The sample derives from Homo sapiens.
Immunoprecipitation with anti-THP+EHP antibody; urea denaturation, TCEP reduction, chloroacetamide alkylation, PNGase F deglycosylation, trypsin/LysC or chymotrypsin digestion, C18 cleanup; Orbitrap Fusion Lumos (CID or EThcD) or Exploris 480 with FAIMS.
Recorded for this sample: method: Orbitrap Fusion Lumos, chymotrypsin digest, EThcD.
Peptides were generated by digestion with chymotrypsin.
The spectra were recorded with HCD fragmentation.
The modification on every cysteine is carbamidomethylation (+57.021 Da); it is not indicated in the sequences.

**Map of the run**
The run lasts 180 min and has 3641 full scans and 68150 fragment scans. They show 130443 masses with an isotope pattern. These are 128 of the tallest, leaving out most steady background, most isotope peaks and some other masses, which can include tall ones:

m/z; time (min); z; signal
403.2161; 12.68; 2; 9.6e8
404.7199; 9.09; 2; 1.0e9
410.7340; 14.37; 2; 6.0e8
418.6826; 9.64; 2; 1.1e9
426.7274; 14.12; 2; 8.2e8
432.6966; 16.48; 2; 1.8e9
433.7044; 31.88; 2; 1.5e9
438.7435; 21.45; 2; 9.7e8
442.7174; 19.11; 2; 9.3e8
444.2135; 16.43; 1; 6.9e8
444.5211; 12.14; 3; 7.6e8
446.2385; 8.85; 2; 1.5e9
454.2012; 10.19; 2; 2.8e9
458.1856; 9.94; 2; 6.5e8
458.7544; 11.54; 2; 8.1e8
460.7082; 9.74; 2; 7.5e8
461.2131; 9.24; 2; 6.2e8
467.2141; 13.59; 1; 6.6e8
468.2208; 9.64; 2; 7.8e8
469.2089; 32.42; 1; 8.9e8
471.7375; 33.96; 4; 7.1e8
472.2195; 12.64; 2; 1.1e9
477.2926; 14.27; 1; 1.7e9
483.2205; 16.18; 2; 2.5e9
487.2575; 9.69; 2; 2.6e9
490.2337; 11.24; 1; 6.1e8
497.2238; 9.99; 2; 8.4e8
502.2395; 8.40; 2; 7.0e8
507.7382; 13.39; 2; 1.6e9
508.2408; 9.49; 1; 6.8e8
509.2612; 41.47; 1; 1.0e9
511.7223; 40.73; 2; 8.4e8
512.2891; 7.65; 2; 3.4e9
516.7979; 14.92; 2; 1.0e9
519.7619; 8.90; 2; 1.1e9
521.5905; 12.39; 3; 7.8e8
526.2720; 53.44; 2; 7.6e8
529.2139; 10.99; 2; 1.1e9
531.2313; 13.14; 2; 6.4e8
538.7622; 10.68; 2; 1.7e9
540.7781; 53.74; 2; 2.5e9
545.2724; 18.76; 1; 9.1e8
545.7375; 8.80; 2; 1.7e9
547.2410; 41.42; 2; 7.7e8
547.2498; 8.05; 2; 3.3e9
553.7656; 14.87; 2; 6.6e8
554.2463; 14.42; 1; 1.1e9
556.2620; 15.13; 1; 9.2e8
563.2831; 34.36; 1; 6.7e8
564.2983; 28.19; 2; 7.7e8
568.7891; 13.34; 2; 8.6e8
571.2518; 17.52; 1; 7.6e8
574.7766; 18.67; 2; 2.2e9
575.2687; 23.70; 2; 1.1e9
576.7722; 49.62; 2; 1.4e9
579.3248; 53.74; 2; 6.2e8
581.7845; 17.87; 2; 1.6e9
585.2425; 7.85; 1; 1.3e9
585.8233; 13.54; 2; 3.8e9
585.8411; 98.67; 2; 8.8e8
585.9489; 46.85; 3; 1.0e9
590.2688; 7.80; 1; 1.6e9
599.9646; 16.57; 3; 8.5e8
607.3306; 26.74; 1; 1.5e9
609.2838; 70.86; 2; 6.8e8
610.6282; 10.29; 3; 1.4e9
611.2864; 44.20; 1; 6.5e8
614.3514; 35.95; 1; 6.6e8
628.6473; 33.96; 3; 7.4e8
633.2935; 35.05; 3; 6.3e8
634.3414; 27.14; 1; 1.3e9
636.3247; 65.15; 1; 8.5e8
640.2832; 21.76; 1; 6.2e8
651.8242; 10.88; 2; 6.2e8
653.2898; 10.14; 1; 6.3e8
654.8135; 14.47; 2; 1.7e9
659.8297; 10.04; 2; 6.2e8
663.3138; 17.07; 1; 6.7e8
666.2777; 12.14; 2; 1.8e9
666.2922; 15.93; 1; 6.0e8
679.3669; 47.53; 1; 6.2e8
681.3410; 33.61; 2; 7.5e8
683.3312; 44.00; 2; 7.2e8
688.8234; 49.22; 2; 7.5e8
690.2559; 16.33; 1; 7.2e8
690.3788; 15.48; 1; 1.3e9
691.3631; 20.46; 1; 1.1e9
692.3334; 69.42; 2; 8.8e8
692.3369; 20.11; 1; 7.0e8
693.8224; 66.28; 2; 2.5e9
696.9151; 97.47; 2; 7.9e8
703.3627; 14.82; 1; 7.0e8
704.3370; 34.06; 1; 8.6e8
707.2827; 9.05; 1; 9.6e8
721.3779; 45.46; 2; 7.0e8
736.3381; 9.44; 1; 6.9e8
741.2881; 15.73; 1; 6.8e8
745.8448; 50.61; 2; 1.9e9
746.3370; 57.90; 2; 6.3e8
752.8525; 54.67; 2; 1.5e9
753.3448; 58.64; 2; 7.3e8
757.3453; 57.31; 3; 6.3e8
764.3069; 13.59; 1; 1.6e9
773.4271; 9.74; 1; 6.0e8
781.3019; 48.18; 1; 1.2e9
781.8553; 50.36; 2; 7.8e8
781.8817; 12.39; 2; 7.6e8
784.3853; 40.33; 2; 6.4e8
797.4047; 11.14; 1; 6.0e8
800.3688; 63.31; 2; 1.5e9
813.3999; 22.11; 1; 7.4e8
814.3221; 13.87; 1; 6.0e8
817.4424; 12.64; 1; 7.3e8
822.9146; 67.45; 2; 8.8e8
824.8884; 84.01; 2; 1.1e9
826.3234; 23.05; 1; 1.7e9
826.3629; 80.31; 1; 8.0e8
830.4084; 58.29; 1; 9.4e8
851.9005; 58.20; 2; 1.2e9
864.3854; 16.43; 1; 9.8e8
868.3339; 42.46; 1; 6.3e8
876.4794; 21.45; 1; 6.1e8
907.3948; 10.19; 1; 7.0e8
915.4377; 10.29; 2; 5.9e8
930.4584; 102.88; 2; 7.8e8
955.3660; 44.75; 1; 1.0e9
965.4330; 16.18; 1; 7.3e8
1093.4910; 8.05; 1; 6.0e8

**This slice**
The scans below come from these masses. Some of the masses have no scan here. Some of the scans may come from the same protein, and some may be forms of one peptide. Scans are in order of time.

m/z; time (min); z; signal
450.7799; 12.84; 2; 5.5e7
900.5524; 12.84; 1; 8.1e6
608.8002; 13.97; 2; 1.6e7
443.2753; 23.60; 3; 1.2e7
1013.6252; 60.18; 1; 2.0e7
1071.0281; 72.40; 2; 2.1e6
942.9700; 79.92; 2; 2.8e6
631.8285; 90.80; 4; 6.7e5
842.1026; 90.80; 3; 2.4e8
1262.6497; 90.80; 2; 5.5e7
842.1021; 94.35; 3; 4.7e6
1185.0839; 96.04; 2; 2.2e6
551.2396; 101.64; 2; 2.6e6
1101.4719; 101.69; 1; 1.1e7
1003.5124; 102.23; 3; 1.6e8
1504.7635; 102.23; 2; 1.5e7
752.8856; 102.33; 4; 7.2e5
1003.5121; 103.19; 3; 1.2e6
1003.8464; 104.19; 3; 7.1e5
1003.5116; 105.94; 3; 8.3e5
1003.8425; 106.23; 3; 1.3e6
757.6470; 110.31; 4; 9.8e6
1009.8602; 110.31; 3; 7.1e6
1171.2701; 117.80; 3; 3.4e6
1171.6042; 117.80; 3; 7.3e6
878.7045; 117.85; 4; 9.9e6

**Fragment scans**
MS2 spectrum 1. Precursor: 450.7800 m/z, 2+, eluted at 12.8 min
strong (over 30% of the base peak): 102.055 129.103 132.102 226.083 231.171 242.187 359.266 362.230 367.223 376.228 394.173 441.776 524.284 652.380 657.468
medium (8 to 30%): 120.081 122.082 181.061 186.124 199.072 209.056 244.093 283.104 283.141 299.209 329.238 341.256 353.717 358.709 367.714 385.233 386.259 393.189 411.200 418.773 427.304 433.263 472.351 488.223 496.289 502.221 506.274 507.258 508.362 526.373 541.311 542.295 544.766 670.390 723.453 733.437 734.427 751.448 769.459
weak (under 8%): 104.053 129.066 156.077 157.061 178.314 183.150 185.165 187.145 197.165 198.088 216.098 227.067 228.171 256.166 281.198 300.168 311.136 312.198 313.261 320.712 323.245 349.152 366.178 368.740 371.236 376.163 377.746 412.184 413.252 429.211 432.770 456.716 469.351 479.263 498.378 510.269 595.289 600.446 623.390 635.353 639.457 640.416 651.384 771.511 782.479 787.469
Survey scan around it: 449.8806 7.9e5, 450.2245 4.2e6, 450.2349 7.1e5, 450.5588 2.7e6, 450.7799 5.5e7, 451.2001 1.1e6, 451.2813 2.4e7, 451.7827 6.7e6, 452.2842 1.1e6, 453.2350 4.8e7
Fragment ions: 132.102 [y1 +L]; 231.171 [y2 +V]; 359.266 [y3 +K]; 472.351 [y4 +I]; 600.446 [y5 +K]; 657.468 [y6 +G]; 329.238 [y6 2+]; 771.511 [y7 +N]; 386.259 [y7 2+]; 244.093 [b2 +EN]; 429.211 [b4 +GK]; 542.295 [b5 +I]; 670.390 [b6 +K]; 769.459 [b7 +V]; 385.233 [b7 2+]; 341.256 [y3-H2O]; 377.746 [y7-NH3 2+]; 226.083 [b2-H2O]; 227.067 [b2-NH3]; 283.104 [b3-H2O]; 411.200 [b4-H2O]; 412.184 [b4-NH3]; 524.284 [b5-H2O]; 652.380 [b6-H2O]; 751.448 [b7-H2O]; 376.228 [b7-H2O 2+]; 102.055 [a1]; 216.098 [a2]; 441.776 [parent-H2O 2+]; 186.124 [internal GK]; 228.171 [internal KV]; 242.187 [internal KI]; 299.209 [internal GKI]; 300.168 [internal NGK]; 413.252 [internal NGKI]; 427.304 [internal GKIK]; 469.351 [internal KIKV]
Possible sequences:
* ENGKIKVL - near certain, 99%

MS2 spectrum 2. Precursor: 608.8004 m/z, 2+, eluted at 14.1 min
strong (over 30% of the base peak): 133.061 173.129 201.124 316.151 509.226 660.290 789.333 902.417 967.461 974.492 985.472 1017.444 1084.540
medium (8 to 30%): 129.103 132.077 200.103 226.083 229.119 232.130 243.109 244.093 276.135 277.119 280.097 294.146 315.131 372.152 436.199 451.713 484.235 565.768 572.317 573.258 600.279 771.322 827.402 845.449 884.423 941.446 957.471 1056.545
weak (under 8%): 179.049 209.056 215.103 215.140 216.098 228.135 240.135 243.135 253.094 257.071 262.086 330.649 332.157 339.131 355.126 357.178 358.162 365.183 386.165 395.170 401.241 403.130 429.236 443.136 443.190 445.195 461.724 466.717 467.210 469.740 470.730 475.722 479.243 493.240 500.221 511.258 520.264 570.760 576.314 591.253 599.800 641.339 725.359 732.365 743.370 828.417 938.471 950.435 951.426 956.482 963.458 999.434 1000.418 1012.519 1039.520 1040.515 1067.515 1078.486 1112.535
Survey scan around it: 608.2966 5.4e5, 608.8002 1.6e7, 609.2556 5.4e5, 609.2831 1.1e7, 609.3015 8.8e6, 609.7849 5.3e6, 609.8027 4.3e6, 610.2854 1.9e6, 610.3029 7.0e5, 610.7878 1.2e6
Fragment ions: 133.061 [y1 +N]; 232.130 [y2 +V]; 732.365 [y7]; 845.449 [y8 +L]; 974.492 [y9 +E]; 243.109 [b2 +NQ]; 372.152 [b3 +E]; 641.339 [b5 +LR]; 827.402 [b7 +AD]; 884.423 [b8 +G]; 985.472 [b9 +T]; 493.240 [b9 2+]; 1084.540 [b10 +V]; 215.103 [y2-NH3]; 316.151 [y3-NH3]; 828.417 [y8-NH3]; 956.482 [y9-H2O]; 957.471 [y9-NH3]; 226.083 [b2-NH3]; 355.126 [b3-NH3]; 967.461 [b9-H2O]; 484.235 [b9-H2O 2+]; 1067.515 [b10-NH3]; 1056.545 [a10]; 599.800 [parent-H2O 2+]; 244.093 [internal ADG]
Possible sequences:
* NQELRADGTVN - near certain, 99%

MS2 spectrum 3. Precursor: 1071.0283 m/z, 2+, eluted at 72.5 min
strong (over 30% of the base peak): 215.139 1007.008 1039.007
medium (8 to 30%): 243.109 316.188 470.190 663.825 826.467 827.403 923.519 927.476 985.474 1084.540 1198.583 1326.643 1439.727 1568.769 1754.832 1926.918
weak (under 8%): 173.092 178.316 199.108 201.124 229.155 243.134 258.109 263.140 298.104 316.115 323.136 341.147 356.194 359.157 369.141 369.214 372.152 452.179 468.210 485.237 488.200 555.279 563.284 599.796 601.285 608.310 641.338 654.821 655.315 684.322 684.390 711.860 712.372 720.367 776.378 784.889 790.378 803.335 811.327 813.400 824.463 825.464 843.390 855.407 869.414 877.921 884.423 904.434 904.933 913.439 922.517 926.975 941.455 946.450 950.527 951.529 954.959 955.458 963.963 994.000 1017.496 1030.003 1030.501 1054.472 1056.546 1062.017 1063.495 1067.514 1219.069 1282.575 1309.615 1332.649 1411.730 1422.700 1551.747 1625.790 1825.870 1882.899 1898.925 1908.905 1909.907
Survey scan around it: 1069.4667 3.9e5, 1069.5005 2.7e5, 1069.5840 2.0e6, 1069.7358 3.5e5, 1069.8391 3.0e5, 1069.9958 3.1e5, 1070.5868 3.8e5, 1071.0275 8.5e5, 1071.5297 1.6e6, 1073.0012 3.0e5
Relative to scan 2, this peptide measures about 924.46 Da heavier. Recurring here: that scan's b2, b3, b5, b7, b8, b9 and b10.
Fragment ions: 215.139 [y2 +PV]; 316.188 [y3 +T]; 243.109 [b2 +NQ]; 372.152 [b3 +E]; 485.237 [b4 +L]; 641.338 [b5 +R]; 712.372 [b6 +A]; 827.403 [b7 +D]; 884.423 [b8 +G]; 985.474 [b9 +T]; 1084.540 [b10 +V]; 1198.583 [b11 +N]; 599.796 [b11 2+]; 1326.643 [b12 +Q]; 663.825 [b12 2+]; 1439.727 [b13 +I]; 720.367 [b13 2+]; 1568.769 [b14 +E]; 784.889 [b14 2+]; 1625.790 [b15 +G]; 813.400 [b15 2+]; 1754.832 [b16 +E]; 877.921 [b16 2+]; 1825.870 [b17 +A]; 913.439 [b17 2+]; 1926.918 [b18 +T]; 963.963 [b18 2+]; 369.214 [y4-H2O]; 555.279 [y6-H2O]; 684.322 [y7-H2O]; 468.210 [b4-NH3]; 1067.514 [b10-NH3]; 1309.615 [b12-NH3]; 654.821 [b12-H2O 2+]; 655.315 [b12-NH3 2+]; 1422.700 [b13-NH3]; 711.860 [b13-NH3 2+]; 1551.747 [b14-NH3]; 776.378 [b14-NH3 2+]; 869.414 [b16-NH3 2+]; 904.434 [b17-H2O 2+]; 904.933 [b17-NH3 2+]; 1908.905 [b18-H2O]; 1909.907 [b18-NH3]; 954.959 [b18-H2O 2+]; 955.458 [b18-NH3 2+]; 1056.546 [a10]; 1411.730 [a13]; 1898.925 [a18]; 1062.017 [parent-H2O 2+]; 173.092 [internal AT]; 199.108 [internal TP]; 201.124 [internal TV]; 243.134 [internal EL]; 258.109 [internal QE]; 298.104 [internal EGE-H2O]; 316.115 [internal EGE]; 356.194 [internal NQI]; 359.157 [internal GEAT]
Possible sequences:
* NQELRADGTVNQIEGEATPV - near certain, 99%

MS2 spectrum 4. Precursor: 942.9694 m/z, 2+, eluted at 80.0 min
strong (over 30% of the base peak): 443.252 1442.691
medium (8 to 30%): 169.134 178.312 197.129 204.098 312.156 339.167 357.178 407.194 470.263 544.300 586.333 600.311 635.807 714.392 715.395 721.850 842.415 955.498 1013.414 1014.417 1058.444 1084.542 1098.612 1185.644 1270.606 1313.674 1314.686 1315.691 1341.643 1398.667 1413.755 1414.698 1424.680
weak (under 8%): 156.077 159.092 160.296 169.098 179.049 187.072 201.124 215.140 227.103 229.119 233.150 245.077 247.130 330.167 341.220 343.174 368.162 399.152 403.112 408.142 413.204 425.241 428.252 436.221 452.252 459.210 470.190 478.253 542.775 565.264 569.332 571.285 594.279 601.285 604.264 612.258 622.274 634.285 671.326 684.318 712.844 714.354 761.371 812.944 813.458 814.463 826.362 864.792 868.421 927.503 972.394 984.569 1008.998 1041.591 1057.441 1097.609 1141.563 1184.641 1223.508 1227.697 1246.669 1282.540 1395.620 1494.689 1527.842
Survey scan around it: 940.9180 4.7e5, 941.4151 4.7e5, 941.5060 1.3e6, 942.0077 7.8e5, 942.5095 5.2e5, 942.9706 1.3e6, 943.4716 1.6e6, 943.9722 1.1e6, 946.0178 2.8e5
Fragment ions: 247.130 [y2 +N(+0.98)L]; 443.252 [y4 +PV]; 544.300 [y5 +T]; 343.174 [b3 +RAD]; 600.311 [b6 +GTV]; 714.354 [b7 +N]; 842.415 [b8 +Q]; 955.498 [b9 +I]; 478.253 [b9 2+]; 1084.542 [b10 +E]; 542.775 [b10 2+]; 1141.563 [b11 +G]; 571.285 [b11 2+]; 1270.606 [b12 +E]; 635.807 [b12 2+]; 1341.643 [b13 +A]; 671.326 [b13 2+]; 1442.691 [b14 +T]; 721.850 [b14 2+]; 229.119 [y2-H2O]; 425.241 [y4-H2O]; 1424.680 [b14-H2O]; 712.844 [b14-H2O 2+]; 761.371 [b15-H2O 2+]; 868.421 [b17-H2O 2+]; 927.503 [a9]; 1414.698 [a14]; 312.156 [internal PVN(+0.98)]; 413.204 [internal TPVN(+0.98)]
Possible sequences:
* RADGTVNQIEGEATPVN(+0.98)L - near certain, 98%

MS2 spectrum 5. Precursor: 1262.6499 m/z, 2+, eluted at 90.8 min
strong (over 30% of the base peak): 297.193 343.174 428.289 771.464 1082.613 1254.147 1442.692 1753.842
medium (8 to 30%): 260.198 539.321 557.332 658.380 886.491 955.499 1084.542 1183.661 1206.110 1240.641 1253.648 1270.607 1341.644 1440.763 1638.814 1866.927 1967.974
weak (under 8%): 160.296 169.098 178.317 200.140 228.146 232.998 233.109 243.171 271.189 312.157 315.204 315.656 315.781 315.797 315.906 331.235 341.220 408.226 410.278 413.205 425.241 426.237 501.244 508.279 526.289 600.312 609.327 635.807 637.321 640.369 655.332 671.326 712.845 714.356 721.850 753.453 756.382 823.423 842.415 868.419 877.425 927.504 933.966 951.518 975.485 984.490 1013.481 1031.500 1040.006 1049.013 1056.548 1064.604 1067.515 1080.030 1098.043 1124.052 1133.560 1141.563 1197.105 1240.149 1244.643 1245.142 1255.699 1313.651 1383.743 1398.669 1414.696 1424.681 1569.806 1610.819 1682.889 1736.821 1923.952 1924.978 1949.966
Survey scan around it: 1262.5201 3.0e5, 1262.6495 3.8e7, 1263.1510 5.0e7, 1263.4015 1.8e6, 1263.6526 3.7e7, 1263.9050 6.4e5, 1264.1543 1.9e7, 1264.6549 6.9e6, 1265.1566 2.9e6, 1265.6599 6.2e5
Relative to scan 4, the neutral mass is about 639.36 Da heavier. Shared peaks include scan 4's b10, b11, b12, b12 2+, b13, b13 2+, b14 and b14 2+. Shifted by that mass: that scan's y2 to 886.491 (y8 here), y4 to 1082.613 (y10 here), y5 to 1183.661 (y11 here).
Fragment ions: 260.198 [y2 +KL]; 331.235 [y3 +A]; 428.289 [y4 +P]; 557.332 [y5 +E]; 658.380 [y6 +T]; 771.464 [y7 +L]; 886.491 [y8 +N(+0.98)]; 1082.613 [y10 +PV]; 1183.661 [y11 +T]; 1383.743 [y13 +EA]; 1440.763 [y14 +G]; 1569.806 [y15 +E]; 1682.889 [y16 +I]; 1924.978 [y18 +NQ]; 228.146 [b2 +RA]; 343.174 [b3 +D]; 501.244 [b5 +GT]; 600.312 [b6 +V]; 714.356 [b7 +N]; 842.415 [b8 +Q]; 955.499 [b9 +I]; 1084.542 [b10 +E]; 1141.563 [b11 +G]; 1270.607 [b12 +E]; 635.807 [b12 2+]; 1341.644 [b13 +A]; 671.326 [b13 2+]; 1442.692 [b14 +T]; 721.850 [b14 2+]; 1638.814 [b16 +PV]; 1753.842 [b17 +N(+0.98)]; 877.425 [b17 2+]; 1866.927 [b18 +L]; 933.966 [b18 2+]; 1967.974 [b19 +T]; 984.490 [b19 2+]; 1049.013 [b20 2+ +E]; 1197.105 [b23 2+ +PAK]; 243.171 [y2-NH3]; 410.278 [y4-H2O]; 539.321 [y5-H2O]; 640.369 [y6-H2O]; 753.453 [y7-H2O]; 1064.604 [y10-H2O]; 1067.515 [b10-NH3]; 1424.681 [b14-H2O]; 712.845 [b14-H2O 2+]; 1736.821 [b17-NH3]; 868.419 [b17-H2O 2+]; 1949.966 [b19-H2O]; 975.485 [b19-H2O 2+]; 1040.006 [b20-H2O 2+]; 1124.052 [b22-H2O 2+]; 927.504 [a9]; 1056.548 [a10]; 1313.651 [a13]; 1414.696 [a14]; 1610.819 [a16]; 1253.648 [parent-H2O 2+]; 1254.147 [parent-NH3 2+]; 169.098 [internal PA]; 200.140 [internal AK]; 297.193 [internal PAK]; 312.157 [internal PVN(+0.98)]; 413.205 [internal TPVN(+0.98)]; 425.241 [internal PVN(+0.98)L]; 426.237 [internal EPAK]; 526.289 [internal PVN(+0.98)LT]; 655.332 [internal PVN(+0.98)LTE]
Possible sequences:
* RADGTVNQIEGEATPVN(+0.98)LTEPAKL - near certain, 99%

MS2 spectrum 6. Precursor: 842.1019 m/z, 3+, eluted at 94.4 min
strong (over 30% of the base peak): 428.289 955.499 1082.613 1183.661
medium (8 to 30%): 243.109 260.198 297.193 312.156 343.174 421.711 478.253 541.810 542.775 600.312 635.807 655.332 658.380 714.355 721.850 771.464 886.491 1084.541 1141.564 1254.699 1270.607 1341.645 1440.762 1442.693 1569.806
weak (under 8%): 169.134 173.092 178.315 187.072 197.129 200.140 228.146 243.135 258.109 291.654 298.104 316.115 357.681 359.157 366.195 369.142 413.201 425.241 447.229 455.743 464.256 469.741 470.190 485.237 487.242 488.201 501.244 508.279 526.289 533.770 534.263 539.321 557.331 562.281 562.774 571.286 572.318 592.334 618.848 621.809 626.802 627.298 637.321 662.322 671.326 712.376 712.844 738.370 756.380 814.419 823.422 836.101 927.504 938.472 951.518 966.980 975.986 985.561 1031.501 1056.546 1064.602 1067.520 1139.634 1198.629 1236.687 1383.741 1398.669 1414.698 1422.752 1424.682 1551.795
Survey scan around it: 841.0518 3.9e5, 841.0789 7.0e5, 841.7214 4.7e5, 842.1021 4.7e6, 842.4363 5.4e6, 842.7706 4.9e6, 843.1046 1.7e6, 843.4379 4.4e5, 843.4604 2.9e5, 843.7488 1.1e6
Same neutral mass as scan 5, at another charge, but 4 min later. The peaks in common include scan 5's y6, y7, y8, y10, y11, y13, y14 and y15.
Fragment ions: 260.198 [y2 +KL]; 428.289 [y4 +PA]; 557.331 [y5 +E]; 658.380 [y6 +T]; 771.464 [y7 +L]; 886.491 [y8 +N(+0.98)]; 985.561 [y9 +V]; 1082.613 [y10 +P]; 541.810 [y10 2+]; 1183.661 [y11 +T]; 592.334 [y11 2+]; 1254.699 [y12 +A]; 1383.741 [y13 +E]; 1440.762 [y14 +G]; 1569.806 [y15 +E]; 228.146 [b2 +RA]; 343.174 [b3 +D]; 501.244 [b5 +GT]; 600.312 [b6 +V]; 714.355 [b7 +N]; 357.681 [b7 2+]; 421.711 [b8 2+ +Q]; 955.499 [b9 +I]; 478.253 [b9 2+]; 1084.541 [b10 +E]; 542.775 [b10 2+]; 1141.564 [b11 +G]; 571.286 [b11 2+]; 1270.607 [b12 +E]; 635.807 [b12 2+]; 1341.645 [b13 +A]; 671.326 [b13 2+]; 1442.693 [b14 +T]; 721.850 [b14 2+]; 539.321 [y5-H2O]; 1064.602 [y10-H2O]; 1236.687 [y12-H2O]; 618.848 [y12-H2O 2+]; 1422.752 [y14-H2O]; 712.376 [y14-NH3 2+]; 1551.795 [y15-H2O]; 291.654 [b6-H2O 2+]; 413.201 [b8-NH3 2+]; 938.472 [b9-NH3]; 469.741 [b9-NH3 2+]; 1067.520 [b10-NH3]; 533.770 [b10-H2O 2+]; 534.263 [b10-NH3 2+]; 562.281 [b11-H2O 2+]; 562.774 [b11-NH3 2+]; 626.802 [b12-H2O 2+]; 627.298 [b12-NH3 2+]; 662.322 [b13-H2O 2+]; 1424.682 [b14-H2O]; 712.844 [b14-H2O 2+]; 975.986 [b19-NH3 2+]; 572.318 [a6]; 927.504 [a9]; 1056.546 [a10]; 1414.698 [a14]; 836.101 [parent-H2O 3+]; 169.134 [internal PV-CO]; 173.092 [internal AT]; 187.072 [internal AD]; 197.129 [internal PV]; 200.140 [internal AK]; 243.109 [internal NQ]; 243.135 [internal IE]; 258.109 [internal GEA]; 297.193 [internal PAK]; 298.104 [internal EGE-H2O]; 312.156 [internal PVN(+0.98)]; 316.115 [internal EGE]; 359.157 [internal GEAT]; 425.241 [internal PVN(+0.98)L]; 485.237 [internal NQIE]; 526.289 [internal PVN(+0.98)LT]; 655.332 [internal PVN(+0.98)LTE]
Possible sequences:
* RADGTVNQIEGEATPVN(+0.98)LTEPAKL - near certain, 99%

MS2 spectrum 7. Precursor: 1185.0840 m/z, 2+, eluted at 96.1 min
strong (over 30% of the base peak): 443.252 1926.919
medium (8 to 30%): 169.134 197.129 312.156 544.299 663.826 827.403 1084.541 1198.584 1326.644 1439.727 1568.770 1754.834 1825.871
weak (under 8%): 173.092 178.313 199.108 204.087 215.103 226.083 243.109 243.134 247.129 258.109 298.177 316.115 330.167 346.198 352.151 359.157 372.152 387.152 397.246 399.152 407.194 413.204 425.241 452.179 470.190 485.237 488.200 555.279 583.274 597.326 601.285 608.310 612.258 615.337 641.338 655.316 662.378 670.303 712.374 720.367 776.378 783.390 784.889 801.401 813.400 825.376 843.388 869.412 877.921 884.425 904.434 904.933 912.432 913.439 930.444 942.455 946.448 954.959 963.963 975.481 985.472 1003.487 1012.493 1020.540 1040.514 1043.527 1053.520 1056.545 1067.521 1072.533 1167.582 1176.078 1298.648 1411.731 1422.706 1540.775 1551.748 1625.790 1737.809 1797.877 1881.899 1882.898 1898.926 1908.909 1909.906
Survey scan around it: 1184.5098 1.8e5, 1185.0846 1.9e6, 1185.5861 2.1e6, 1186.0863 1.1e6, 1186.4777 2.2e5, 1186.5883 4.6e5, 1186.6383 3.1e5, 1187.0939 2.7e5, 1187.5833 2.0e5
Compared with scan 4, the neutral mass is about 484.23 Da heavier. Recurring here: that scan's y2, y4 and y5. Moved by the same mass: scan 4's b3 to 827.403 (b7 here), b6 to 1084.541 (b10 here), b7 to 1198.584 (b11 here), b8 to 1326.644 (b12 here), b9 to 1439.727 (b13 here).
Fragment ions: 247.129 [y2 +N(+0.98)L]; 346.198 [y3 +V]; 443.252 [y4 +P]; 544.299 [y5 +T]; 615.337 [y6 +A]; 801.401 [y8 +GE]; 930.444 [y9 +E]; 1043.527 [y10 +I]; 243.109 [b2 +NQ]; 372.152 [b3 +E]; 485.237 [b4 +L]; 641.338 [b5 +R]; 712.374 [b6 +A]; 827.403 [b7 +D]; 884.425 [b8 +G]; 985.472 [b9 +T]; 1084.541 [b10 +V]; 1198.584 [b11 +N]; 1326.644 [b12 +Q]; 663.826 [b12 2+]; 1439.727 [b13 +I]; 720.367 [b13 2+]; 1568.770 [b14 +E]; 784.889 [b14 2+]; 1625.790 [b15 +G]; 813.400 [b15 2+]; 1754.834 [b16 +E]; 877.921 [b16 2+]; 1825.871 [b17 +A]; 913.439 [b17 2+]; 1926.919 [b18 +T]; 963.963 [b18 2+]; 1012.493 [b19 2+ +P]; 425.241 [y4-H2O]; 597.326 [y6-H2O]; 783.390 [y8-H2O]; 912.432 [y9-H2O]; 226.083 [b2-NH3]; 1067.521 [b10-NH3]; 655.316 [b12-NH3 2+]; 1422.706 [b13-NH3]; 1551.748 [b14-NH3]; 776.378 [b14-NH3 2+]; 1737.809 [b16-NH3]; 869.412 [b16-NH3 2+]; 904.434 [b17-H2O 2+]; 904.933 [b17-NH3 2+]; 1908.909 [b18-H2O]; 1909.906 [b18-NH3]; 954.959 [b18-H2O 2+]; 1003.487 [b19-H2O 2+]; 1053.520 [b20-NH3 2+]; 1056.545 [a10]; 1298.648 [a12]; 1411.731 [a13]; 1540.775 [a14]; 1797.877 [a17]; 1898.926 [a18]; 1176.078 [parent-H2O 2+]; 169.134 [internal PV-CO]; 173.092 [internal AT]; 197.129 [internal PV]; 199.108 [internal TP]; 215.103 [internal VN(+0.98)]; 243.134 [internal EL]; 258.109 [internal QE]; 298.177 [internal TPV]; 312.156 [internal PVN(+0.98)]; 316.115 [internal EGE]; 359.157 [internal GEAT]; 387.152 [internal EGEA]; 413.204 [internal TPVN(+0.98)]
Possible sequences:
* NQELRADGTVNQIEGEATPVN(+0.98)L - very likely, 95%

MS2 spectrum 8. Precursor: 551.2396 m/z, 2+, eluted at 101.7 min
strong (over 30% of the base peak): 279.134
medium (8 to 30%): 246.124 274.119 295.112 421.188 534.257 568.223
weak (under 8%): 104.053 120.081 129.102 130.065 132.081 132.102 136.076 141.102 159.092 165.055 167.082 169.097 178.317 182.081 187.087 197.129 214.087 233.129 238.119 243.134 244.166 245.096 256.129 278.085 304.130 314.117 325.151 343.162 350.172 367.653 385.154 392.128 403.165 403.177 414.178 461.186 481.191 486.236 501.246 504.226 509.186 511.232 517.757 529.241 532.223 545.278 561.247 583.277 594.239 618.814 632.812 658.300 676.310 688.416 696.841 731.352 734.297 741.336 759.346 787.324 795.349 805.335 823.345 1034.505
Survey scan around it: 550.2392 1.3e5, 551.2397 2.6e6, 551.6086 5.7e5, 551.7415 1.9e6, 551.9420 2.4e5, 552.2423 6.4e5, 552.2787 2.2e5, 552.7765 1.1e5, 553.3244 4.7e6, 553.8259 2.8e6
Fragment ions: 182.081 [y1 +Y]; 279.134 [y2 +P]; 350.172 [y3 +A]; 534.257 [y5 +PS]; 274.119 [b2 +SW]; 421.188 [b3 +F]; 568.223 [b4 +M(+15.99)]; 823.345 [b7 +PSA]; 403.177 [b3-H2O]; 504.226 [b4-CH4SO]; 734.297 [b6-H2O]; 759.346 [b7-CH4SO]; 805.335 [b7-H2O]; 246.124 [a2]; 795.349 [a7]; 141.102 [internal AP-CO]; 169.097 [internal AP]; 238.119 [internal PSA-H2O]; 245.096 [internal M(+15.99)P]; 256.129 [internal PSA]; 295.112 [internal FM(+15.99)]; 403.165 [internal M(+15.99)PSA]; 481.191 [internal WFM(+15.99)]; 104.053 [imm. M]; 120.081 [imm. F]; 136.076 [imm. Y]; 159.092 [imm. W]
Possible sequences:
* SWFM(+15.99)PSAPY - near certain, 99%

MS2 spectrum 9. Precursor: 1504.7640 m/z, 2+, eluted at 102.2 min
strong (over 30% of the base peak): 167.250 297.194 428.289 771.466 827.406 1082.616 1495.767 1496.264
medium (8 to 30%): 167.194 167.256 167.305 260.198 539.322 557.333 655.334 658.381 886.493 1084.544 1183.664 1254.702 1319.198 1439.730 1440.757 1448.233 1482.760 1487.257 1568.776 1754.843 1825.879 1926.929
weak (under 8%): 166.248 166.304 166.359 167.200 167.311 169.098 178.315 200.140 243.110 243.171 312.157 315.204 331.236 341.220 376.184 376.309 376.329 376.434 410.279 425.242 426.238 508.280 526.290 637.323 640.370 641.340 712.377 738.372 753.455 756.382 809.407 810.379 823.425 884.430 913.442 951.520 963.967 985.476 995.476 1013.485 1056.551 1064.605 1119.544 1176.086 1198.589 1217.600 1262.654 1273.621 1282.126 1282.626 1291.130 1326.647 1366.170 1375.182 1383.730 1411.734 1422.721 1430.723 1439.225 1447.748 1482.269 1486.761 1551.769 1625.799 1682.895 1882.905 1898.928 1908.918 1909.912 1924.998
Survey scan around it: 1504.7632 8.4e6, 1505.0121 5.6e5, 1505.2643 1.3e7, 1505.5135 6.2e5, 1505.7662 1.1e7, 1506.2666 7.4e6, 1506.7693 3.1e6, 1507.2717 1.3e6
Compared with scan 5, the neutral mass is about 484.23 Da heavier. The peaks in common include scan 5's y6, y7, y8, y10, y11, y14, y16 and y18. Moved by the same mass: that scan's b2 to 712.377 (b6 here), b3 to 827.406 (b7 here), b5 to 985.476 (b9 here), b6 to 1084.544 (b10 here), b7 to 1198.589 (b11 here).
Fragment ions: 260.198 [y2 +KL]; 331.236 [y3 +A]; 428.289 [y4 +P]; 557.333 [y5 +E]; 658.381 [y6 +T]; 771.466 [y7 +L]; 886.493 [y8 +N(+0.98)]; 1082.616 [y10 +PV]; 1183.664 [y11 +T]; 1254.702 [y12 +A]; 1440.757 [y14 +GE]; 1682.895 [y16 +IE]; 1924.998 [y18 +NQ]; 1262.654 [y24 2+]; 1319.198 [y25 2+ +L]; 1447.748 [y27 2+ +QE]; 243.110 [b2 +NQ]; 641.340 [b5 +ELR]; 712.377 [b6 +A]; 827.406 [b7 +D]; 884.430 [b8 +G]; 985.476 [b9 +T]; 1084.544 [b10 +V]; 1198.589 [b11 +N]; 1326.647 [b12 +Q]; 1439.730 [b13 +I]; 1568.776 [b14 +E]; 1625.799 [b15 +G]; 1754.843 [b16 +E]; 1825.879 [b17 +A]; 913.442 [b17 2+]; 1926.929 [b18 +T]; 963.967 [b18 2+]; 1119.544 [b21 2+ +PVN(+0.98)]; 1176.086 [b22 2+ +L]; 1291.130 [b24 2+ +TE]; 1375.182 [b26 2+ +PA]; 1439.225 [b27 2+ +K]; 243.171 [y2-NH3]; 410.279 [y4-H2O]; 539.322 [y5-H2O]; 640.370 [y6-H2O]; 753.455 [y7-H2O]; 1064.605 [y10-H2O]; 810.379 [b7-NH3]; 1908.918 [b18-H2O]; 1909.912 [b18-NH3]; 1217.600 [b23-H2O 2+]; 1282.126 [b24-H2O 2+]; 1282.626 [b24-NH3 2+]; 1366.170 [b26-H2O 2+]; 1056.551 [a10]; 1411.734 [a13]; 1898.928 [a18]; 1495.767 [parent-H2O 2+]; 1496.264 [parent-NH3 2+]; 169.098 [internal PA]; 200.140 [internal AK]; 297.194 [internal PAK]; 312.157 [internal PVN(+0.98)]; 425.242 [internal PVN(+0.98)L]; 426.238 [internal EPAK]; 526.290 [internal PVN(+0.98)LT]; 655.334 [internal PVN(+0.98)LTE]
Possible sequences:
* NQELRADGTVNQIEGEATPVN(+0.98)LTEPAKL - near certain, 99%

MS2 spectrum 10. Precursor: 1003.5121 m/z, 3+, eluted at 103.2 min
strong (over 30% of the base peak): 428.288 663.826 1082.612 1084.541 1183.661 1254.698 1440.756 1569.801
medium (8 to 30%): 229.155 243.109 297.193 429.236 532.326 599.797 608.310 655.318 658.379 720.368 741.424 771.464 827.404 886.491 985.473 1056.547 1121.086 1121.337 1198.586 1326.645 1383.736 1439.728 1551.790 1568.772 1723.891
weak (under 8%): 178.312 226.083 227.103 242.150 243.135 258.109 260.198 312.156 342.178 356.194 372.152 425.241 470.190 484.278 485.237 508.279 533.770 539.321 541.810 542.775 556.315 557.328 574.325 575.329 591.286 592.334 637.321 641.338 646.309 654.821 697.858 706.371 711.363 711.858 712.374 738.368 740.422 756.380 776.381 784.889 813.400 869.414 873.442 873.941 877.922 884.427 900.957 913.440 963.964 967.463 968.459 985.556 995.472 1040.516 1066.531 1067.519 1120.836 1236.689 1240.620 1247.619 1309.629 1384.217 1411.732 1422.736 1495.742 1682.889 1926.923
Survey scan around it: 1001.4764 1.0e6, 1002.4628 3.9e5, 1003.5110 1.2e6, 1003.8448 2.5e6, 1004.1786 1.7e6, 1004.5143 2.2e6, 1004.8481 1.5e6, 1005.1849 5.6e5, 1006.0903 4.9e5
Same neutral mass as scan 9, in a different charge state. Shared peaks include scan 9's y6, y7, y8, y10, y11, y12, y14 and y16.
Fragment ions: 260.198 [y2 +KL]; 428.288 [y4 +PA]; 557.328 [y5 +E]; 658.379 [y6 +T]; 771.464 [y7 +L]; 886.491 [y8 +N(+0.98)]; 985.556 [y9 +V]; 1082.612 [y10 +P]; 541.810 [y10 2+]; 1183.661 [y11 +T]; 592.334 [y11 2+]; 1254.698 [y12 +A]; 1383.736 [y13 +E]; 1440.756 [y14 +G]; 1569.801 [y15 +E]; 1682.889 [y16 +I]; 243.109 [b2 +NQ]; 372.152 [b3 +E]; 485.237 [b4 +L]; 641.338 [b5 +R]; 712.374 [b6 +A]; 827.404 [b7 +D]; 884.427 [b8 +G]; 985.473 [b9 +T]; 1084.541 [b10 +V]; 542.775 [b10 2+]; 1198.586 [b11 +N]; 599.797 [b11 2+]; 1326.645 [b12 +Q]; 663.826 [b12 2+]; 1439.728 [b13 +I]; 720.368 [b13 2+]; 1568.772 [b14 +E]; 784.889 [b14 2+]; 813.400 [b15 2+ +G]; 877.922 [b16 2+ +E]; 913.440 [b17 2+ +A]; 1926.923 [b18 +T]; 963.964 [b18 2+]; 539.321 [y5-H2O]; 484.278 [y9-H2O 2+]; 1236.689 [y12-H2O]; 1551.790 [y15-H2O]; 226.083 [b2-NH3]; 967.463 [b9-H2O]; 1066.531 [b10-H2O]; 1067.519 [b10-NH3]; 533.770 [b10-H2O 2+]; 591.286 [b11-NH3 2+]; 1309.629 [b12-NH3]; 654.821 [b12-H2O 2+]; 655.318 [b12-NH3 2+]; 711.363 [b13-H2O 2+]; 711.858 [b13-NH3 2+]; 776.381 [b14-NH3 2+]; 869.414 [b16-NH3 2+]; 1056.547 [a10]; 1411.732 [a13]; 227.103 [internal EP]; 242.150 [internal QI]; 243.135 [internal EL]; 258.109 [internal QE]; 297.193 [internal PAK]; 312.156 [internal PVN(+0.98)]; 342.178 [internal VNQ]; 356.194 [internal NQI]; 425.241 [internal PVN(+0.98)L]; 429.236 [internal VN(+0.98)LT]; 968.459 [b9-H2O isotope]
Possible sequences:
* NQELRADGTVNQIEGEATPVN(+0.98)LTEPAKL - near certain, 99%

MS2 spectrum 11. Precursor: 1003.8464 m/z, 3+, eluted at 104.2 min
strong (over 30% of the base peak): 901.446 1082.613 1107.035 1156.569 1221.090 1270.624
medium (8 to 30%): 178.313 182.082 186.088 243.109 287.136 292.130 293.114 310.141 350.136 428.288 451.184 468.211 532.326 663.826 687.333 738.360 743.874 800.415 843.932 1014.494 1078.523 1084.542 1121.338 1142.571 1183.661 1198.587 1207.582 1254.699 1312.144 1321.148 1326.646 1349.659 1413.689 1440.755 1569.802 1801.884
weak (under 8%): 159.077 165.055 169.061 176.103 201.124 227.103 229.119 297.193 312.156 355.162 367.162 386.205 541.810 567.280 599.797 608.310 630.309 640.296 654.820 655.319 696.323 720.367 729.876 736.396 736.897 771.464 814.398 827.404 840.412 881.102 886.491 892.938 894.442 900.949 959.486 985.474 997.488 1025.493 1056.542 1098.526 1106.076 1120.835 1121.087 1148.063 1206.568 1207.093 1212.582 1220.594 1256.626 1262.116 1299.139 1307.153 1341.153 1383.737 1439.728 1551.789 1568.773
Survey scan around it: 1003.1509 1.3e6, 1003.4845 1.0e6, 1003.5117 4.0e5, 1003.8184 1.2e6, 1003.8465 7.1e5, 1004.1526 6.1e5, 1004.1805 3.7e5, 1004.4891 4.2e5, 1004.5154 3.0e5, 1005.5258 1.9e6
Fragment ions: 428.288 [y4]; 771.464 [y7 +LTE]; 886.491 [y8 +N(+0.98)]; 1082.613 [y10 +PV]; 541.810 [y10 2+]; 1183.661 [y11 +T]; 1254.699 [y12 +A]; 1383.737 [y13 +E]; 1440.755 [y14 +G]; 1569.802 [y15 +E]; 243.109 [b2 +NQ]; 827.404 [b7]; 985.474 [b9 +GT]; 1084.542 [b10 +V]; 1198.587 [b11 +N]; 599.797 [b11 2+]; 1326.646 [b12 +Q]; 663.826 [b12 2+]; 1439.728 [b13 +I]; 720.367 [b13 2+]; 1568.773 [b14 +E]; 1551.789 [y15-H2O]; 468.211 [b4-NH3]; 654.820 [b12-H2O 2+]; 655.319 [b12-NH3 2+]; 1056.542 [a10]; 297.193 [internal PAK]; 312.156 [internal PVN(+0.98)]
Possible sequences:
* NQELRADGTVNQIEGEATPVN(+0.98)LTEPAKL at M+1 - very likely, 90%

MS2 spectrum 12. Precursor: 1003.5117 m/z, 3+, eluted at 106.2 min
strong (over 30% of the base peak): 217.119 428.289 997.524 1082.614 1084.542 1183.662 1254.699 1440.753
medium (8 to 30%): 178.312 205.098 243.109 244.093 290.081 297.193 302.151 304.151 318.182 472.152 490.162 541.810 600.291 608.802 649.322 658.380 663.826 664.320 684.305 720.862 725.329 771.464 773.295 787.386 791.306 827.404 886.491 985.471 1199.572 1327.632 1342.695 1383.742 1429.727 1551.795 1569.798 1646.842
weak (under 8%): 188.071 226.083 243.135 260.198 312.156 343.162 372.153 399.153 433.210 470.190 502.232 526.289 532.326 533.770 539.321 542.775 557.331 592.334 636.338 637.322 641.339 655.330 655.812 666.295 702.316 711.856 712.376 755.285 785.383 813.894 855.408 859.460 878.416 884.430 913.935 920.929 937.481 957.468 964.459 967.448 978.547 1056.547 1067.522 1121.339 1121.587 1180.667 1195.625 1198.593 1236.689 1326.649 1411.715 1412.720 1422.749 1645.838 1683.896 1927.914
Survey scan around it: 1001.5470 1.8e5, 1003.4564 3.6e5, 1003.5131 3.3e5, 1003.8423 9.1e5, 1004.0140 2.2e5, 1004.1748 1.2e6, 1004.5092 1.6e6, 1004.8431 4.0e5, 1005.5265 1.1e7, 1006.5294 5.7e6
Same neutral mass as scan 9, in a different charge state, but 4 min later. The peaks in common include that scan's y5, y6, y7, y8, y10, y11, y12 and y14.
Fragment ions: 260.198 [y2 +KL]; 428.289 [y4 +PA]; 557.331 [y5 +E]; 658.380 [y6 +T]; 771.464 [y7 +L]; 886.491 [y8 +N(+0.98)]; 1082.614 [y10 +PV]; 541.810 [y10 2+]; 1183.662 [y11 +T]; 592.334 [y11 2+]; 1254.699 [y12 +A]; 1383.742 [y13 +E]; 1440.753 [y14 +G]; 1569.798 [y15 +E]; 243.109 [b2 +NQ]; 372.153 [b3 +E]; 641.339 [b5 +LR]; 712.376 [b6 +A]; 827.404 [b7 +D]; 884.430 [b8 +G]; 985.471 [b9 +T]; 1084.542 [b10 +V]; 542.775 [b10 2+]; 1198.593 [b11 +N]; 1326.649 [b12 +Q]; 663.826 [b12 2+]; 539.321 [y5-H2O]; 1236.689 [y12-H2O]; 1422.749 [y14-H2O]; 1551.795 [y15-H2O]; 226.083 [b2-NH3]; 1067.522 [b10-NH3]; 533.770 [b10-H2O 2+]; 711.856 [b13-NH3 2+]; 1056.547 [a10]; 243.135 [internal EL]; 244.093 [internal ADG]; 297.193 [internal PAK]; 312.156 [internal PVN(+0.98)]; 526.289 [internal PVN(+0.98)LT]; 655.330 [internal PVN(+0.98)LTE]
Possible sequences:
* NQELRADGTVNQIEGEATPVN(+0.98)LTEPAKL - near certain, 98%

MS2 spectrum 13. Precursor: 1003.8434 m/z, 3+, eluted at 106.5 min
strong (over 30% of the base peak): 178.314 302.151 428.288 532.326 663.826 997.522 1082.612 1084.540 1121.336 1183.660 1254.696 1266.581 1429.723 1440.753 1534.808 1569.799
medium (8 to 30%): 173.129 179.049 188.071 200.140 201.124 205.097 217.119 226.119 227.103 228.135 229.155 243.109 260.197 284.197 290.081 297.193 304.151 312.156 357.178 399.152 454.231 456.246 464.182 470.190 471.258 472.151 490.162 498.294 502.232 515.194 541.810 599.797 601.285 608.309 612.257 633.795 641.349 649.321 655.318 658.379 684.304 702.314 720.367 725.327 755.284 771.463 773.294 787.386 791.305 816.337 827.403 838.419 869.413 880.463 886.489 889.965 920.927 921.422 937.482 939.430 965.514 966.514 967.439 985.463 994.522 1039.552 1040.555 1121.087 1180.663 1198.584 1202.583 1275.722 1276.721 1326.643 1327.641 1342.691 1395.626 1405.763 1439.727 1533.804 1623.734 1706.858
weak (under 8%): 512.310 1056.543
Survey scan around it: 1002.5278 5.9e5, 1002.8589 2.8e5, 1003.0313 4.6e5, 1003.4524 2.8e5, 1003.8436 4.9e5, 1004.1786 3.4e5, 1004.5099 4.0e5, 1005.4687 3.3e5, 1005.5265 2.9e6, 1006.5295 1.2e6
Fragment ions: 260.197 [y2 +KL]; 428.288 [y4 +PA]; 658.379 [y6 +TE]; 771.463 [y7 +L]; 886.489 [y8 +N(+0.98)]; 1082.612 [y10 +PV]; 541.810 [y10 2+]; 1183.660 [y11 +T]; 1254.696 [y12 +A]; 1440.753 [y14 +GE]; 1569.799 [y15 +E]; 243.109 [b2 +NQ]; 827.403 [b7]; 985.463 [b9 +GT]; 1084.540 [b10 +V]; 1198.584 [b11 +N]; 599.797 [b11 2+]; 1326.643 [b12 +Q]; 663.826 [b12 2+]; 1439.727 [b13 +I]; 720.367 [b13 2+]; 655.318 [b12-NH3 2+]; 869.413 [b16-NH3 2+]; 1056.543 [a10]; 297.193 [internal PAK]; 312.156 [internal PVN(+0.98)]; 1327.641 [b12 isotope]
Possible sequences:
* NQELRADGTVNQIEGEATPVN(+0.98)LTEPAKL at M+1 - very likely, 90%

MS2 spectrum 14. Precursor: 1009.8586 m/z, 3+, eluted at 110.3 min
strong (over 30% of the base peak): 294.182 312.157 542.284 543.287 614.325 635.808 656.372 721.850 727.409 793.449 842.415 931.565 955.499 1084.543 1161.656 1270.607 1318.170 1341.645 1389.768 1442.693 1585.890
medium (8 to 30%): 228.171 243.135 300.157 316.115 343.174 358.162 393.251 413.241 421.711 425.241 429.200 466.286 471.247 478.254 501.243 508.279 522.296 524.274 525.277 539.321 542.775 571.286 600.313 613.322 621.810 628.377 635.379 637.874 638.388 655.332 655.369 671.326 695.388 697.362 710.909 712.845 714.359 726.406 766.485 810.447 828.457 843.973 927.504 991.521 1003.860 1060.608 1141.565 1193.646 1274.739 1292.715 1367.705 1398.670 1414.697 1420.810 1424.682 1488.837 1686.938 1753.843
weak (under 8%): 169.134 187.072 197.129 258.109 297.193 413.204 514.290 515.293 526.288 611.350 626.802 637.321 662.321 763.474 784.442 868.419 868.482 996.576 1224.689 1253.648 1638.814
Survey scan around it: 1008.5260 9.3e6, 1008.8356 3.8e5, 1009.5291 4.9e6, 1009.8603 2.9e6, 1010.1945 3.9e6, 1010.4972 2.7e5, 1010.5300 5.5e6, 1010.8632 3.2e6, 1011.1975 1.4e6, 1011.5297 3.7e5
Compared with scan 5, the neutral mass is about 503.27 Da heavier. Shared peaks include that scan's b12, b12 2+, b13, b13 2+, b14, b14 2+, b16 and b17. Shifted by that mass: scan 5's y2 to 763.474 (y6 here), y4 to 931.565 (y8 here), y5 to 1060.608 (y9 here), y6 to 1161.656 (y10 here), y7 to 1274.739 (y11 here).
Fragment ions: 294.182 [y2 +KF]; 393.251 [y3 +V]; 197.129 [y3 2+]; 522.296 [y4 +E]; 635.379 [y5 +L]; 763.474 [y6 +K]; 931.565 [y8 +PA]; 466.286 [y8 2+]; 1060.608 [y9 +E]; 1161.656 [y10 +T]; 1274.739 [y11 +L]; 637.874 [y11 2+]; 1389.768 [y12 +N(+0.98)]; 695.388 [y12 2+]; 1488.837 [y13 +V]; 1585.890 [y14 +P]; 793.449 [y14 2+]; 1686.938 [y15 +T]; 843.973 [y15 2+]; 343.174 [b3 +RAD]; 501.243 [b5 +GT]; 600.313 [b6 +V]; 714.359 [b7 +N]; 842.415 [b8 +Q]; 421.711 [b8 2+]; 955.499 [b9 +I]; 478.254 [b9 2+]; 1084.543 [b10 +E]; 542.775 [b10 2+]; 1141.565 [b11 +G]; 571.286 [b11 2+]; 1270.607 [b12 +E]; 635.808 [b12 2+]; 1341.645 [b13 +A]; 671.326 [b13 2+]; 1442.693 [b14 +T]; 721.850 [b14 2+]; 1638.814 [b16 +PV]; 1753.843 [b17 +N(+0.98)]; 1253.648 [b24 2+]; 1318.170 [b25 2+ +E]; 1367.705 [b26 2+ +V]; 784.442 [y14-H2O 2+]; 626.802 [b12-H2O 2+]; 662.321 [b13-H2O 2+]; 1424.682 [b14-H2O]; 712.845 [b14-H2O 2+]; 868.419 [b17-H2O 2+]; 927.504 [a9]; 1414.697 [a14]; 1003.860 [parent-H2O 3+]; 187.072 [internal AD]; 228.171 [internal VK]; 243.135 [internal IE]; 258.109 [internal GEA]; 297.193 [internal PAK]; 300.157 [internal IEG]; 312.157 [internal PVN(+0.98)]; 316.115 [internal EGE]; 413.204 [internal TPVN(+0.98)]; 425.241 [internal PVN(+0.98)L]; 429.200 [internal IEGE]; 526.288 [internal PVN(+0.98)LT]; 539.321 [internal PAKLE]; 638.388 [internal PAKLEV]; 655.332 [internal PVN(+0.98)LTE]
Possible sequences:
* RADGTVNQIEGEATPVN(+0.98)LTEPAKLEVKF - near certain, 99%

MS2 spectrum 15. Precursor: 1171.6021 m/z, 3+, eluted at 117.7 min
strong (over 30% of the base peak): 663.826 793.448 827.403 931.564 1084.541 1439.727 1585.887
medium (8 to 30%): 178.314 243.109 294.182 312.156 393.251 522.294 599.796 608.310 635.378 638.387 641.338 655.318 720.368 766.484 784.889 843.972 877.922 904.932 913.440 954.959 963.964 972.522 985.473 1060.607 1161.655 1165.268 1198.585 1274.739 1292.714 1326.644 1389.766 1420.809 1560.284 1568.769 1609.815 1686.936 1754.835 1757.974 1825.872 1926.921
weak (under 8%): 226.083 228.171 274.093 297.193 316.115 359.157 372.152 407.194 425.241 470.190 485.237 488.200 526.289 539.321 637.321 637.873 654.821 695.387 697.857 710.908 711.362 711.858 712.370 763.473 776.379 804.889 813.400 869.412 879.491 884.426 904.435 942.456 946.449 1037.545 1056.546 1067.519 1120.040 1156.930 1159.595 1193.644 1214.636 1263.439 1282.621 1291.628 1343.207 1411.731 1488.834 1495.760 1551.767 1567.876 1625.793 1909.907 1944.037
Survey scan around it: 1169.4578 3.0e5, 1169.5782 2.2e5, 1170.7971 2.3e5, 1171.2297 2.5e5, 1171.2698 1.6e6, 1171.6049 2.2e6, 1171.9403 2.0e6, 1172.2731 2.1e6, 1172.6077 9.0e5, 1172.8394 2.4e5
Fragment ions: 294.182 [y2 +KF]; 393.251 [y3 +V]; 522.294 [y4 +E]; 635.378 [y5 +L]; 763.473 [y6 +K]; 931.564 [y8 +PA]; 1060.607 [y9 +E]; 1161.655 [y10 +T]; 1274.739 [y11 +L]; 637.873 [y11 2+]; 1389.766 [y12 +N(+0.98)]; 695.387 [y12 2+]; 1488.834 [y13 +V]; 1585.887 [y14 +P]; 793.448 [y14 2+]; 1686.936 [y15 +T]; 843.972 [y15 2+]; 1757.974 [y16 +A]; 879.491 [y16 2+]; 1944.037 [y18 +GE]; 972.522 [y18 2+]; 1214.636 [y22 2+]; 1343.207 [y25 2+ +GTV]; 243.109 [b2 +NQ]; 372.152 [b3 +E]; 485.237 [b4 +L]; 641.338 [b5 +R]; 712.370 [b6 +A]; 827.403 [b7 +D]; 884.426 [b8 +G]; 985.473 [b9 +T]; 1084.541 [b10 +V]; 1198.585 [b11 +N]; 599.796 [b11 2+]; 1326.644 [b12 +Q]; 663.826 [b12 2+]; 1439.727 [b13 +I]; 720.368 [b13 2+]; 1568.769 [b14 +E]; 784.889 [b14 2+]; 1625.793 [b15 +G]; 813.400 [b15 2+]; 1754.835 [b16 +E]; 877.922 [b16 2+]; 1825.872 [b17 +A]; 913.440 [b17 2+]; 1926.921 [b18 +T]; 963.964 [b18 2+]; 1495.760 [b28 2+]; 1560.284 [b29 2+ +E]; 1609.815 [b30 2+ +V]; 1567.876 [y14-H2O]; 226.083 [b2-NH3]; 1067.519 [b10-NH3]; 654.821 [b12-H2O 2+]; 655.318 [b12-NH3 2+]; 711.362 [b13-H2O 2+]; 711.858 [b13-NH3 2+]; 776.379 [b14-NH3 2+]; 804.889 [b15-NH3 2+]; 869.412 [b16-NH3 2+]; 904.435 [b17-H2O 2+]; 904.932 [b17-NH3 2+]; 1909.907 [b18-NH3]; 954.959 [b18-H2O 2+]; 1282.621 [b24-NH3 2+]; 1056.546 [a10]; 1411.731 [a13]; 1165.268 [parent-H2O 3+]; 228.171 [internal VK]; 297.193 [internal PAK]; 312.156 [internal PVN(+0.98)]; 316.115 [internal EGE]; 359.157 [internal GEAT]; 425.241 [internal PVN(+0.98)L]; 526.289 [internal PVN(+0.98)LT]; 539.321 [internal PAKLE]; 638.387 [internal PAKLEV]
Possible sequences:
* NQELRADGTVNQIEGEATPVN(+0.98)LTEPAKLEVKF at M+1 - very likely, 90%

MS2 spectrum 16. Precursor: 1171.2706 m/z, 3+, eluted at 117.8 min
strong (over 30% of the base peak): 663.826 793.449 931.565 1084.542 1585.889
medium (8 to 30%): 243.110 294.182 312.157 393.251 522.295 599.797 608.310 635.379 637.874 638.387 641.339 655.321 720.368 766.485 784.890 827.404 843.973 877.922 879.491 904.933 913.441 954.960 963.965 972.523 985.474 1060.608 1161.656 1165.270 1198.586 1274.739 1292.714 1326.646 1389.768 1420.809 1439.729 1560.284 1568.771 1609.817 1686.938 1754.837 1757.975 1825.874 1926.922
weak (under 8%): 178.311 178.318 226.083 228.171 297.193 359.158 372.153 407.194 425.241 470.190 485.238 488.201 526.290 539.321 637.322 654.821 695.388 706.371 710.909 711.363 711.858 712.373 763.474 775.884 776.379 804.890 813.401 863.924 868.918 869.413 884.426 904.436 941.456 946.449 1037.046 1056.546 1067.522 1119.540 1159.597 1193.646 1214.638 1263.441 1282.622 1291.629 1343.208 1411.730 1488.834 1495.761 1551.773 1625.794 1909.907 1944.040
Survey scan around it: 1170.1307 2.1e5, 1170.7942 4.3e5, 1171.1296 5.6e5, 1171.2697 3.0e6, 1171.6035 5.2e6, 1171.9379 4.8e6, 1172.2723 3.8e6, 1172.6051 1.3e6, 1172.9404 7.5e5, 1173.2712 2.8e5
Against scan 14, the neutral mass is about 484.24 Da heavier. The peaks in common include that scan's y11 2+, y12, y12 2+, y13, y14, y14 2+, y15 and y15 2+. Moved by the same mass: scan 14's b3 to 827.404 (b7 here), b5 to 985.474 (b9 here), b6 to 1084.542 (b10 here), b7 to 1198.586 (b11 here), b8 to 1326.646 (b12 here).
Fragment ions: 294.182 [y2 +KF]; 393.251 [y3 +V]; 522.295 [y4 +E]; 635.379 [y5 +L]; 763.474 [y6 +K]; 931.565 [y8 +PA]; 1060.608 [y9 +E]; 1161.656 [y10 +T]; 1274.739 [y11 +L]; 637.874 [y11 2+]; 1389.768 [y12 +N(+0.98)]; 695.388 [y12 2+]; 1488.834 [y13 +V]; 1585.889 [y14 +P]; 793.449 [y14 2+]; 1686.938 [y15 +T]; 843.973 [y15 2+]; 1757.975 [y16 +A]; 879.491 [y16 2+]; 1944.040 [y18 +GE]; 972.523 [y18 2+]; 1037.046 [y19 2+ +E]; 1214.638 [y22 2+ +NQI]; 1343.208 [y25 2+ +GTV]; 243.110 [b2 +NQ]; 372.153 [b3 +E]; 485.238 [b4 +L]; 641.339 [b5 +R]; 712.373 [b6 +A]; 827.404 [b7 +D]; 884.426 [b8 +G]; 985.474 [b9 +T]; 1084.542 [b10 +V]; 1198.586 [b11 +N]; 599.797 [b11 2+]; 1326.646 [b12 +Q]; 663.826 [b12 2+]; 1439.729 [b13 +I]; 720.368 [b13 2+]; 1568.771 [b14 +E]; 784.890 [b14 2+]; 1625.794 [b15 +G]; 813.401 [b15 2+]; 1754.837 [b16 +E]; 877.922 [b16 2+]; 1825.874 [b17 +A]; 913.441 [b17 2+]; 1926.922 [b18 +T]; 963.965 [b18 2+]; 1119.540 [b21 2+ +PVN(+0.98)]; 1495.761 [b28 2+]; 1560.284 [b29 2+ +E]; 1609.817 [b30 2+ +V]; 226.083 [b2-NH3]; 1067.522 [b10-NH3]; 654.821 [b12-H2O 2+]; 711.363 [b13-H2O 2+]; 711.858 [b13-NH3 2+]; 775.884 [b14-H2O 2+]; 776.379 [b14-NH3 2+]; 804.890 [b15-NH3 2+]; 868.918 [b16-H2O 2+]; 869.413 [b16-NH3 2+]; 904.436 [b17-H2O 2+]; 904.933 [b17-NH3 2+]; 1909.907 [b18-NH3]; 954.960 [b18-H2O 2+]; 1282.622 [b24-NH3 2+]; 1551.773 [b29-NH3 2+]; 1056.546 [a10]; 1411.730 [a13]; 1165.270 [parent-H2O 3+]; 228.171 [internal VK]; 297.193 [internal PAK]; 312.157 [internal PVN(+0.98)]; 359.158 [internal GEAT]; 425.241 [internal PVN(+0.98)L]; 526.290 [internal PVN(+0.98)LT]; 539.321 [internal PAKLE]; 638.387 [internal PAKLEV]; 655.321 [b12-H2O 2+ isotope]
Possible sequences:
* NQELRADGTVNQIEGEATPVN(+0.98)LTEPAKLEVKF - near certain, 99%

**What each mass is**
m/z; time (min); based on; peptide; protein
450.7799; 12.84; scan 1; ENGKIKVL; APOD
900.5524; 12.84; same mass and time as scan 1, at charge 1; ENGKIKVL; APOD
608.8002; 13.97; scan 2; NQELRADGTVN; APOD
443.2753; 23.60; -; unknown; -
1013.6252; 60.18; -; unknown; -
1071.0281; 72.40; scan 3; NQELRADGTVNQIEGEATPV; APOD
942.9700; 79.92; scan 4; RADGTVNQIEGEATPVN(+0.98)L; APOD
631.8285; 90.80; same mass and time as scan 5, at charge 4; RADGTVNQIEGEATPVN(+0.98)LTEPAKL; APOD
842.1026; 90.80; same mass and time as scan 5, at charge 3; RADGTVNQIEGEATPVN(+0.98)LTEPAKL; APOD
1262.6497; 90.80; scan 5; RADGTVNQIEGEATPVN(+0.98)LTEPAKL; APOD
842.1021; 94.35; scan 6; RADGTVNQIEGEATPVN(+0.98)LTEPAKL; APOD
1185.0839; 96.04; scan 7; NQELRADGTVNQIEGEATPVN(+0.98)L; APOD
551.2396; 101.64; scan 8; SWFM(+15.99)PSAPY; APOD
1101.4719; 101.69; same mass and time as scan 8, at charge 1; SWFM(+15.99)PSAPY; APOD
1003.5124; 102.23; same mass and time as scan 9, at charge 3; NQELRADGTVNQIEGEATPVN(+0.98)LTEPAKL; APOD
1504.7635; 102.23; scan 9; NQELRADGTVNQIEGEATPVN(+0.98)LTEPAKL; APOD
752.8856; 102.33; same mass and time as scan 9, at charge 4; NQELRADGTVNQIEGEATPVN(+0.98)LTEPAKL; APOD
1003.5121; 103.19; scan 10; NQELRADGTVNQIEGEATPVN(+0.98)LTEPAKL; APOD
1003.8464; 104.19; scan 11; NQELRADGTVNQIEGEATPVN(+0.98)LTEPAKL at M+1; APOD
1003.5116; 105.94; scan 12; NQELRADGTVNQIEGEATPVN(+0.98)LTEPAKL; APOD
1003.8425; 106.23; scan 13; NQELRADGTVNQIEGEATPVN(+0.98)LTEPAKL at M+1; APOD
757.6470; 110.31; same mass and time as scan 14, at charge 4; RADGTVNQIEGEATPVN(+0.98)LTEPAKLEVKF; APOD
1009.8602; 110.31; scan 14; RADGTVNQIEGEATPVN(+0.98)LTEPAKLEVKF; APOD
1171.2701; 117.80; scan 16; NQELRADGTVNQIEGEATPVN(+0.98)LTEPAKLEVKF; APOD
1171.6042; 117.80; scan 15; NQELRADGTVNQIEGEATPVN(+0.98)LTEPAKLEVKF at M+1; APOD
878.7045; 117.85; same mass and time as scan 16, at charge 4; NQELRADGTVNQIEGEATPVN(+0.98)LTEPAKLEVKF; APOD

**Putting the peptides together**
- Scans 1, 2, 3, 4, 5, 6, 7, 8, 9, 10, 11, 12, 13, 14, 15 and 16: 10 peptides of Apolipoprotein D (APOD, P05090). These scans cover residues 70-118 of its 189 residues.